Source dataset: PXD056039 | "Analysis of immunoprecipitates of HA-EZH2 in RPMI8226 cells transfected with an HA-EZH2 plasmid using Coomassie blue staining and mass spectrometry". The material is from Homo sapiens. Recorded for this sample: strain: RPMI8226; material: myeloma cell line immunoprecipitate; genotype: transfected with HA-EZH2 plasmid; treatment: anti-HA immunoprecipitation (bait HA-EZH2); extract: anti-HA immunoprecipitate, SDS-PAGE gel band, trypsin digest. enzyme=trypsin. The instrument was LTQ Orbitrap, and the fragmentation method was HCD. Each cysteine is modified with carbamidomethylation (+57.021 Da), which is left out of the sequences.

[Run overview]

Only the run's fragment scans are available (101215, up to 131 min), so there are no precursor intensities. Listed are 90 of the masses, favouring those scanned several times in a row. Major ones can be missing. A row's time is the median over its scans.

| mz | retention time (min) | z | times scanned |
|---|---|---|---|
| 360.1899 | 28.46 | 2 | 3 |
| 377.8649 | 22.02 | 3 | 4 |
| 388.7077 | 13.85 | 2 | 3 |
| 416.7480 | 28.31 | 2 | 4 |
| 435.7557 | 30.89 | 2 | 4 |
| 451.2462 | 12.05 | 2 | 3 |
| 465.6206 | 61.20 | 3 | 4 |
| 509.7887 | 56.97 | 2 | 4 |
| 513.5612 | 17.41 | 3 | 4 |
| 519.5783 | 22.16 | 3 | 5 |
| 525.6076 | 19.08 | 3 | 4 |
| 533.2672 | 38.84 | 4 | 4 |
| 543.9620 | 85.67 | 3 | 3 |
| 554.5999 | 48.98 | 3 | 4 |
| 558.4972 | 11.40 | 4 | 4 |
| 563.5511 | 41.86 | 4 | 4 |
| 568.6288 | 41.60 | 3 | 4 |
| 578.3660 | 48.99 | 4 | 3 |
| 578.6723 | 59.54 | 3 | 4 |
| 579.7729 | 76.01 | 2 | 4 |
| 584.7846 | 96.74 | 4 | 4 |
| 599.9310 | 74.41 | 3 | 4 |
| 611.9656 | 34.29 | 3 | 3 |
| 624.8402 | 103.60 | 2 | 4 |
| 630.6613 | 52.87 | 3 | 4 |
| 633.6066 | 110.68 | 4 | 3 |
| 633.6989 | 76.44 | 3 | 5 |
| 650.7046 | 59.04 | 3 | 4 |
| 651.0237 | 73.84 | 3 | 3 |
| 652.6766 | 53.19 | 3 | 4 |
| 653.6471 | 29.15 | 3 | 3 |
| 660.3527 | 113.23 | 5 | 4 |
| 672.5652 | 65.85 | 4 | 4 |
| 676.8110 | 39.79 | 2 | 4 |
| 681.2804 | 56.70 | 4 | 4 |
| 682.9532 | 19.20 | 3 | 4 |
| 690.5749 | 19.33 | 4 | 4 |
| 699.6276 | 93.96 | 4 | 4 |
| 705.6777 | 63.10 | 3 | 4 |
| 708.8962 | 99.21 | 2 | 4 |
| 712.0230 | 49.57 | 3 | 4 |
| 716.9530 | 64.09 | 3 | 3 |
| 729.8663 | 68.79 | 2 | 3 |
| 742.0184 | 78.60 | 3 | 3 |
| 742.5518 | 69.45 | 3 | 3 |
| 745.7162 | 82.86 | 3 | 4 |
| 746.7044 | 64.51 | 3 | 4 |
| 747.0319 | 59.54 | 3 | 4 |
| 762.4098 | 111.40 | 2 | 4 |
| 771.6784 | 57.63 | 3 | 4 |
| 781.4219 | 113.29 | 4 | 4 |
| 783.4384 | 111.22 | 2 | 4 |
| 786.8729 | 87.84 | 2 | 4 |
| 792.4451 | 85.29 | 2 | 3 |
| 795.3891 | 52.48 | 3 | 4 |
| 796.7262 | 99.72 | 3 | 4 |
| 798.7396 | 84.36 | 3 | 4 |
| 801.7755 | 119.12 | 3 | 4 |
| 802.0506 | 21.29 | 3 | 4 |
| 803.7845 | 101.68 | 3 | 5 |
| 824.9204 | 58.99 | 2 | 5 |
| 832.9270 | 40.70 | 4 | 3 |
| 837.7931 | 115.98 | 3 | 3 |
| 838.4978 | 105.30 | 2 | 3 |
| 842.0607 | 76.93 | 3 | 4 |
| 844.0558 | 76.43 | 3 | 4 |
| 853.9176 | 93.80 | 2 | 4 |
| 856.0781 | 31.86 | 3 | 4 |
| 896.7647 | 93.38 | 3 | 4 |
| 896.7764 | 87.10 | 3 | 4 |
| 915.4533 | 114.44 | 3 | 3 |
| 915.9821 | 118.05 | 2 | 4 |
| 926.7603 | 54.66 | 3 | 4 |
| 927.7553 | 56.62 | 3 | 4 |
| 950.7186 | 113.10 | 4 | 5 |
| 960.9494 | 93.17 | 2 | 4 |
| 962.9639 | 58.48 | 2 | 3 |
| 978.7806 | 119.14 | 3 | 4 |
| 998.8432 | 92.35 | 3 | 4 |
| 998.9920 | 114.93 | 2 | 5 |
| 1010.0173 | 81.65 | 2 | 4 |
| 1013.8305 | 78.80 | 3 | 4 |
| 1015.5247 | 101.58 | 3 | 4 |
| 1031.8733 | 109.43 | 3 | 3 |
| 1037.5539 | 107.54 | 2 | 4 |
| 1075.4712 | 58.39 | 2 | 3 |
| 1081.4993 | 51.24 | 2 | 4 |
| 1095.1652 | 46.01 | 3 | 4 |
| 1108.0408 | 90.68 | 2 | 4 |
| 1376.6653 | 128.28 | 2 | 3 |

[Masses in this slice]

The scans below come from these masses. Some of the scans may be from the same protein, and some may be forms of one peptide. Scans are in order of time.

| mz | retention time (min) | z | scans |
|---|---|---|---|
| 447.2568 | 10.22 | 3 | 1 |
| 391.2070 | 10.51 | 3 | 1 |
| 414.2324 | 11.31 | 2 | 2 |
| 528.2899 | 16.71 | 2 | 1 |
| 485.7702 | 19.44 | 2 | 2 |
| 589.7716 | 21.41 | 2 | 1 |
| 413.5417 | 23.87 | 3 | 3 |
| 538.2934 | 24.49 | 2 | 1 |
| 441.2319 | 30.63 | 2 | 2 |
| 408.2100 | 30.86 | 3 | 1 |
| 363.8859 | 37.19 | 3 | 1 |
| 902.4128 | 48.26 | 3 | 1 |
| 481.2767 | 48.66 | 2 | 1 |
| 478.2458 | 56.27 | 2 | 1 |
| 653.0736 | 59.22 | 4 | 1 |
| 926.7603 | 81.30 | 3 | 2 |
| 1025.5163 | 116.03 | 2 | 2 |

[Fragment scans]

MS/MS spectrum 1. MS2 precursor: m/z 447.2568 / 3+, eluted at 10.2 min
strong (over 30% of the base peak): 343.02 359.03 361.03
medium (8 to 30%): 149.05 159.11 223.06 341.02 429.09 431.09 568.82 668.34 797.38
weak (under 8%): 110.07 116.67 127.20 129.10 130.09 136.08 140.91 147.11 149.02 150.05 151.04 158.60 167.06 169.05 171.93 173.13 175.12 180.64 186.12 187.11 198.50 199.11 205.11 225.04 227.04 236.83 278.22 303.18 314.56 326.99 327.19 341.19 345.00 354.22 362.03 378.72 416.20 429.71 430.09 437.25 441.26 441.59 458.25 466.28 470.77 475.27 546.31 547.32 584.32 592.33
Best candidate: SVGRPSPLASGRR [0.90]
Source protein: USP6 N-terminal-like protein (USP6NL, Q92738)
Peak labels: 175.12: y1, 475.27: y4, 546.31: y5, 378.72: y7++, 470.77: y9++, 187.11: b2, 584.32: b6, 341.19: b7++, 458.25: y4-NH3, 568.82: y11-NH3++, 159.11: a2, 441.26: precursor-H2O+++, 441.59: precursor-NH3+++

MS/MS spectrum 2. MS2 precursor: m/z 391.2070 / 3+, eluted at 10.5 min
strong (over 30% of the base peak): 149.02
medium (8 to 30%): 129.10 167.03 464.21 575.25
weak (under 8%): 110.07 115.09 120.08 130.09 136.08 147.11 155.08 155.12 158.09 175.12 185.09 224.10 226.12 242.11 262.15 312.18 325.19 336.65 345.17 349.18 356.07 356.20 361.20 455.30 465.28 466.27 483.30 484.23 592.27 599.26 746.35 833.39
Best candidate: KLPSGPQDSSR [0.99]
Source protein: USP6 N-terminal-like protein (USP6NL, Q92738)
Peak labels: 175.12: y1, 262.15: y2, 349.18: y3, 464.21: y4, 592.27: y5, 345.17: y6++, 746.35: y7, 833.39: y8, 483.30: b5, 158.09: y1-NH3, 575.25: y5-NH3, 336.65: y6-NH3++, 465.28: b5-H2O, 466.27: b5-NH3, 455.30: a5, 224.10: internal PSG-H2O, 242.11: internal PSG

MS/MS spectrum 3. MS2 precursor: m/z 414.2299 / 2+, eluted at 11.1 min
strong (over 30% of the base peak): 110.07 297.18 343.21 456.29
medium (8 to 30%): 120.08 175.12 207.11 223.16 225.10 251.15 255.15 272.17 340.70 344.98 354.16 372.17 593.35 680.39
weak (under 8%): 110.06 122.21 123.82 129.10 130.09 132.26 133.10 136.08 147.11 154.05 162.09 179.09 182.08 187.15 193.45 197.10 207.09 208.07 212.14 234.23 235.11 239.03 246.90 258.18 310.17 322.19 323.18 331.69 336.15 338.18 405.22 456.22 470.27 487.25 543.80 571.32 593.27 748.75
Best candidate: FSHLAPR [0.99]
Source protein: Histone acetyltransferase KAT2A (KAT2A, Q92830)
Peak labels: 175.12: y1, 272.17: y2, 343.21: y3, 456.29: y4, 593.35: y5, 297.18: y5++, 680.39: y6, 340.70: y6++, 235.11: b2, 372.17: b3, 255.15: y2-NH3, 331.69: y6-H2O++, 354.16: b3-H2O, 207.11: a2, 405.22: precursor-H2O++, 197.10: internal SH-CO, 223.16: internal HL-CO, 225.10: internal SH, 251.15: internal HL, 322.19: internal HLA, 338.18: internal SHL, 110.07: imm H, 120.08: imm F

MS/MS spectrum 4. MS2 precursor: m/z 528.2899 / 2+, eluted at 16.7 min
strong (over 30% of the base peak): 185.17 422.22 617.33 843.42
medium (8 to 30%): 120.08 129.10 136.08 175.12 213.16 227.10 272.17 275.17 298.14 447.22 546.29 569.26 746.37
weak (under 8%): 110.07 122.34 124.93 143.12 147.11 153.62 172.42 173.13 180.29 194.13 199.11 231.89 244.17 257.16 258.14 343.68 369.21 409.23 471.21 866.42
Best candidate: LVPEAVGDQK [0.99]
Source protein: Isoform 3 of Cysteine--tRNA ligase, cytoplasmic (CARS1, P49589-3) (or a close relative)
Peak labels: 147.11: y1, 275.17: y2, 447.22: y4, 546.29: y5, 617.33: y6, 746.37: y7, 843.42: y8, 422.22: y8++, 213.16: b2, 129.10: y1-H2O, 257.16: y2-H2O, 258.14: y2-NH3, 185.17: a2, 199.11: internal PE-CO, 227.10: internal PE, 298.14: internal PEA, 569.26: internal PEAVGD

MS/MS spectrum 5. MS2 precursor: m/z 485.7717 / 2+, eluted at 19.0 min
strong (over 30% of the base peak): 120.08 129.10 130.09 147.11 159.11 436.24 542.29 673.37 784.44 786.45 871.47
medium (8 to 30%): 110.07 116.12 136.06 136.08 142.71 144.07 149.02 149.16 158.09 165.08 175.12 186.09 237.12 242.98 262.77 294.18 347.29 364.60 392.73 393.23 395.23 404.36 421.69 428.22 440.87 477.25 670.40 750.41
Best candidate: VSNKFTFK [0.99]
Source protein: USP6 N-terminal-like protein (USP6NL, Q92738)
Peak labels: 147.11: y1, 294.18: y2, 395.23: y3, 542.29: y4, 670.40: y5, 784.44: y6, 392.73: y6++, 871.47: y7, 436.24: y7++, 129.10: y1-H2O, 130.09: y1-NH3, 159.11: a2, 477.25: internal SNKF, 120.08: imm F

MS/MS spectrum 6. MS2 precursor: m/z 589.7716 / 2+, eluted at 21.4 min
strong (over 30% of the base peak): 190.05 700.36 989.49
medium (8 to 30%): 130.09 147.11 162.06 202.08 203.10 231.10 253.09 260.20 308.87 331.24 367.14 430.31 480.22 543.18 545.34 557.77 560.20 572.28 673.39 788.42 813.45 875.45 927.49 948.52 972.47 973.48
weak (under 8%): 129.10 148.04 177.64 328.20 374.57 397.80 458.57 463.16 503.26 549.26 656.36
Best candidate: (ac)-M(ox)NSDQDVALK [0.99]
Source protein: USP6 N-terminal-like protein (USP6NL, Q92738)
Peak labels: 147.11: y1, 260.20: y2, 331.24: y3, 430.31: y4, 545.34: y5, 673.39: y6, 788.42: y7, 875.45: y8, 989.49: y9, 190.05: b1, 129.10: y1-H2O, 130.09: y1-NH3, 656.36: y6-NH3, 972.47: y9-NH3, 162.06: a1, 557.77: precursor-CH4SO++, 202.08: internal NS
Probable co-eluting peptide: DHNIPGELER, 2+, precursor 590.29. Ions: 253.09: b2, 367.14: b3, 480.22: b4, 700.36: y6, 813.45: y7, 927.49: y8

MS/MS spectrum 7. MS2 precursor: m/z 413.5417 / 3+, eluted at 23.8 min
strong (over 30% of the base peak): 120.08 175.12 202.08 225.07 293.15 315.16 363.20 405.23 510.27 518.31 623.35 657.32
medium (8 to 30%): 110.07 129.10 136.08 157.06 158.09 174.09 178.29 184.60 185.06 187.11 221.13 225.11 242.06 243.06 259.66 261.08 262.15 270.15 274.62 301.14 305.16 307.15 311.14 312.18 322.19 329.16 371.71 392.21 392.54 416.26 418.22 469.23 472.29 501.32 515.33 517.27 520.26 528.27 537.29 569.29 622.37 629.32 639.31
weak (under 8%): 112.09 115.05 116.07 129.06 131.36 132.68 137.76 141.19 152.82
Best candidate: TFRDHIM(ox)FR [0.99]
Source protein: USP6 N-terminal-like protein (USP6NL, Q92738)
Peak labels: 175.12: y1, 322.19: y2, 469.23: y3, 569.29: y8++, 405.23: b3, 520.26: b4, 657.32: b5, 329.16: b5++, 158.09: y1-NH3, 305.16: y2-NH3, 518.31: y4-CH4SO, 537.29: y8-CH4SO++, 639.31: b5-H2O, 221.13: a2, 629.32: a5, 392.21: precursor-CH4SO+++, 110.07: imm H, 112.09: imm R-NH3, 120.08: imm F, 392.54: precursor-CH4SO+++ iso1

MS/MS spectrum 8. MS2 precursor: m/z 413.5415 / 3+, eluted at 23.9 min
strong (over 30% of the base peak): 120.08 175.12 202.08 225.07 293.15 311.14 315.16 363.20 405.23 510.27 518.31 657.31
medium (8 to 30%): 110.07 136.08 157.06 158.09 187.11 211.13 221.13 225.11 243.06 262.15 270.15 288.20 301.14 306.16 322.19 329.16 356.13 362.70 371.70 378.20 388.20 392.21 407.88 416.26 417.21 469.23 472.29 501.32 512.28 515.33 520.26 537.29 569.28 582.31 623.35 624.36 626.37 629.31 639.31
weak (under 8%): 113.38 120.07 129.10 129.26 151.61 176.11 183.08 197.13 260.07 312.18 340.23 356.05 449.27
The same precursor as scan 7 and at about the same time. Shared peaks include scan 7's b3, b4, b5, b5++, y1, y2 and y3.
Best candidate: TFRDHIM(ox)FR [0.99]
Source protein: USP6 N-terminal-like protein (USP6NL, Q92738)
Peak labels: 175.12: y1, 322.19: y2, 469.23: y3, 582.31: y4, 405.23: b3, 520.26: b4, 657.31: b5, 329.16: b5++, 158.09: y1-NH3, 518.31: y4-CH4SO, 388.20: b3-NH3, 639.31: b5-H2O, 221.13: a2, 629.31: a5, 392.21: precursor-CH4SO+++, 110.07: imm H, 120.08: imm F

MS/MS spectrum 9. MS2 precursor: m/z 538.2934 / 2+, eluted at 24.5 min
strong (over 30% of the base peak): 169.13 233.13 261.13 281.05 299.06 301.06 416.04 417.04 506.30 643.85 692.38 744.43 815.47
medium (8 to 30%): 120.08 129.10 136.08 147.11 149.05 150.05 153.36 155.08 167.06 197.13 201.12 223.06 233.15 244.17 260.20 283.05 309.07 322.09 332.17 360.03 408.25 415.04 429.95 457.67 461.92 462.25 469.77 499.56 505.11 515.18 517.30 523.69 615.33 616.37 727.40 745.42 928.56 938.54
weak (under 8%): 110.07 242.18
Best candidate: M(ox)LAQVQELK [0.99]
Source protein: E3 ubiquitin-protein ligase TRIM71 (TRIM71, Q2Q1W2)
Peak labels: 147.11: y1, 260.20: y2, 517.30: y4, 616.37: y5, 744.43: y6, 815.47: y7, 928.56: y8, 261.13: b2, 332.17: b3, 129.10: y1-H2O, 727.40: y6-NH3, 197.13: b2-CH4SO, 233.13: a2, 506.30: precursor-CH4SO++

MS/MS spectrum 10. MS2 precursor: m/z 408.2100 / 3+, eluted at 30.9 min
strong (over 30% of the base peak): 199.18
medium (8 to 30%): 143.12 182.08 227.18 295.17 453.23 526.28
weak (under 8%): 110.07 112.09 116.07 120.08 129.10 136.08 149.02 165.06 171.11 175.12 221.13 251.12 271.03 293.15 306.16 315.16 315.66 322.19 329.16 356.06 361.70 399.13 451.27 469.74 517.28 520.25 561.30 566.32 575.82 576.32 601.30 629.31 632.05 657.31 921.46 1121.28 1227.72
Against scan 8, this peptide measures about 15.99 Da lighter. Shared peaks include scan 8's b4, b5, b5++, y1 and y2. Moved by the same mass: scan 8's y3 to 453.23, y4 to 566.32.
Best candidate: TFRDHIMFR [0.99]
Source protein: USP6 N-terminal-like protein (USP6NL, Q92738)
Peak labels: 175.12: y1, 322.19: y2, 453.23: y3, 566.32: y4, 561.30: y8++, 520.25: b4, 657.31: b5, 329.16: b5++, 221.13: a2, 110.07: imm H, 112.09: imm R-NH3, 120.08: imm F

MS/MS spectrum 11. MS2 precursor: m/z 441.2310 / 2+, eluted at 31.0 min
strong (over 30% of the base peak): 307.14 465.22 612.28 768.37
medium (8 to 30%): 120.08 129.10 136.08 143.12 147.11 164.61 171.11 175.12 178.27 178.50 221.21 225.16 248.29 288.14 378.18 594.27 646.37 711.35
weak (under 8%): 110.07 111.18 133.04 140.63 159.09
Best candidate: LGVFSACK [0.99]
Source protein: Histone acetyltransferase KAT2A (KAT2A, Q92830)
Peak labels: 147.11: y1, 307.14: y2, 378.18: y3, 465.22: y4, 612.28: y5, 711.35: y6, 768.37: y7, 171.11: b2, 129.10: y1-H2O, 594.27: y5-H2O, 143.12: a2, 120.08: imm F, 133.04: imm C(cam)

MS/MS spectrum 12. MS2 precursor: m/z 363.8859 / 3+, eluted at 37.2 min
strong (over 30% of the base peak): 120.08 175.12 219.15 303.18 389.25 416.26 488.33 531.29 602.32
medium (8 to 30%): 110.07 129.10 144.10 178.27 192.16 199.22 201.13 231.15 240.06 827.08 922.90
Best candidate: KLFVADLQR [0.99]
Source protein: Histone acetyltransferase KAT2A (KAT2A, Q92830)
Peak labels: 175.12: y1, 303.18: y2, 416.26: y3, 531.29: y4, 602.32: y5, 389.25: b3, 488.33: b4, 120.08: imm F

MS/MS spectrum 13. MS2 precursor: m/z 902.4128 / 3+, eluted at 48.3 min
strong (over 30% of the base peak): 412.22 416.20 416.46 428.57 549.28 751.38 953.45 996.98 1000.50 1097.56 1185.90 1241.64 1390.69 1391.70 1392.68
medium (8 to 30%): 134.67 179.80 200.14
Best candidate: ASPAAEDASPSGYPYSGPPPPAYHYR [0.60]
Source protein: USP6 N-terminal-like protein (USP6NL, Q92738), if the peptide is right
Peak labels: 1000.50: y8, 1097.56: y9, 549.28: y9++, 751.38: y13++, 953.45: y17++, 996.98: y18++

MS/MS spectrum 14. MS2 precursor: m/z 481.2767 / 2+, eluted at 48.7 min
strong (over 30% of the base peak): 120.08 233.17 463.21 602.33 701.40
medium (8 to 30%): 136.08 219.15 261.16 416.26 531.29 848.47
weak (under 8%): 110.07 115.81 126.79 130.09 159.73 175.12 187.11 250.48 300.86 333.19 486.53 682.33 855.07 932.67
Against scan 12, this peptide measures about 128.10 Da lighter. Recurring here: that scan's y1, y3, y4 and y5. Moved by the same mass: that scan's b3 to 261.16 (b2 here).
Best candidate: LFVADLQR [0.99]
Source protein: Histone acetyltransferase KAT2A (KAT2A, Q92830)
Peak labels: 175.12: y1, 416.26: y3, 531.29: y4, 602.33: y5, 701.40: y6, 848.47: y7, 261.16: b2, 233.17: a2, 120.08: imm F

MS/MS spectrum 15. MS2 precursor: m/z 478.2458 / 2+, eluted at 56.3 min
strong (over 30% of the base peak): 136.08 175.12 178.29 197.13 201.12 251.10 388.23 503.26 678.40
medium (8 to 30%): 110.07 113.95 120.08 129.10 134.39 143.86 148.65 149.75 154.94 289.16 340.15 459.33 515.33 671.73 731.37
Best candidate: (pyro)-QIDLDVNR [0.99]
Source protein: USP6 N-terminal-like protein (USP6NL, Q92738)
Peak labels: 175.12: y1, 289.16: y2, 388.23: y3, 503.26: y4, 731.37: y6, 340.15: b3, 197.13: a2

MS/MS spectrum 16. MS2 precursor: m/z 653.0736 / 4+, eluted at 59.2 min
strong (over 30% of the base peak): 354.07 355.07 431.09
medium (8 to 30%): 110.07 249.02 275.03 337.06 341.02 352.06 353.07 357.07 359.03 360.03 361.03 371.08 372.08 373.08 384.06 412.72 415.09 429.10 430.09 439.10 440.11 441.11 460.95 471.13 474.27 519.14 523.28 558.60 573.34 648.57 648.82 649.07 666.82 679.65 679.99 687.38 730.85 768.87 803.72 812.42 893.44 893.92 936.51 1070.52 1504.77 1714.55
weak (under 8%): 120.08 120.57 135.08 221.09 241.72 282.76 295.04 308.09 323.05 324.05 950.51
Best candidate: VTDRFGFLHEEELPDHNVAVER [0.90]
Source protein: USP6 N-terminal-like protein (USP6NL, Q92738)
Peak labels: 474.27: y4, 573.34: y5, 687.38: y6, 412.72: y7++, 768.87: y13++, 558.60: y14+++, 893.92: y15++, 803.72: y20+++, 936.51: b8, 730.85: b12++, 893.44: b15++, 679.65: b17+++, 648.57: precursor-H2O++++, 648.82: precursor-NH3++++, 110.07: imm H, 120.08: imm F, 649.07: precursor-NH3++++ iso1, 679.99: b17+++ iso1

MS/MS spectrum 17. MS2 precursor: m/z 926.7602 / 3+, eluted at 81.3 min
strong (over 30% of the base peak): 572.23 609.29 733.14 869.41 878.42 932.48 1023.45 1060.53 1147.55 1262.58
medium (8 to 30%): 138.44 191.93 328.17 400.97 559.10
Best candidate: GSTASQYDNVPGPELDSGASVEEALER [0.60]
Source protein: USP6 N-terminal-like protein (USP6NL, Q92738), if the peptide is right
Peak labels: 932.48: y8, 1060.53: y10, 1147.55: y11, 1262.58: y12, 878.42: y17++, 1023.45: b10, 869.41: y17-H2O++, 609.29: internal PGPELD

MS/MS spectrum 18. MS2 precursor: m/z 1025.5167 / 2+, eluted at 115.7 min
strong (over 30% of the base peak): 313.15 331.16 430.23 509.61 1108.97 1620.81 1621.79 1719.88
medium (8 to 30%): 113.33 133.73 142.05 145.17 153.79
Best candidate: TTQVPQFILDDFIQNDR [0.60]
Source protein: ATP-dependent RNA helicase A (DHX9, Q08211), if the peptide is right
Peak labels: 1620.81: y13, 1719.88: y14, 331.16: b3, 430.23: b4, 313.15: b3-H2O

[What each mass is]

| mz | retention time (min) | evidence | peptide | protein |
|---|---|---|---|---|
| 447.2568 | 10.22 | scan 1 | SVGRPSPLASGRR | USP6NL |
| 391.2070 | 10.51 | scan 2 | KLPSGPQDSSR | USP6NL |
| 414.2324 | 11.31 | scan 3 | FSHLAPR | KAT2A |
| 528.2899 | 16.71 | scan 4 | LVPEAVGDQK | CARS1 (or a close relative) |
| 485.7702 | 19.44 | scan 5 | VSNKFTFK | USP6NL |
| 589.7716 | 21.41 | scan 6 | (ac)-M(ox)NSDQDVALK | USP6NL |
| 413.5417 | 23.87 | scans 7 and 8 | TFRDHIM(ox)FR | USP6NL |
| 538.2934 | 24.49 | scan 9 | M(ox)LAQVQELK | TRIM71 |
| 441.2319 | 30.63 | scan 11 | LGVFSACK | KAT2A |
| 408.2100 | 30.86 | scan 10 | TFRDHIMFR | USP6NL |
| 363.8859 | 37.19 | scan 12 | KLFVADLQR | KAT2A |
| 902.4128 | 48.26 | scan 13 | ASPAAEDASPSGYPYSGPPPPAYHYR (uncertain) | USP6NL, if the peptide is right |
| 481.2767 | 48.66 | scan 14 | LFVADLQR | KAT2A |
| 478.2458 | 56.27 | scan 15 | (pyro)-QIDLDVNR | USP6NL |
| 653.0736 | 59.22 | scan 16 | VTDRFGFLHEEELPDHNVAVER | USP6NL |
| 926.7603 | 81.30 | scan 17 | GSTASQYDNVPGPELDSGASVEEALER (uncertain) | USP6NL, if the peptide is right |
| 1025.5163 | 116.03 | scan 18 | TTQVPQFILDDFIQNDR (uncertain) | DHX9, if the peptide is right |

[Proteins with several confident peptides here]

- Scans 1, 2, 5, 6, 7, 8, 10, 15 and 16: 7 peptides of USP6 N-terminal-like protein (USP6NL, Q92738). These scans cover residues 1-10, 44-65, 143-159, 391-403, 452-462 and 599-606 of its 828 residues. Scans 13 and 17 may belong here too.
- Scans 3, 11, 12 and 14: 4 peptides of Histone acetyltransferase KAT2A (KAT2A, Q92830). These scans cover residues 106-113, 243-249 and 791-799 of its 837 residues.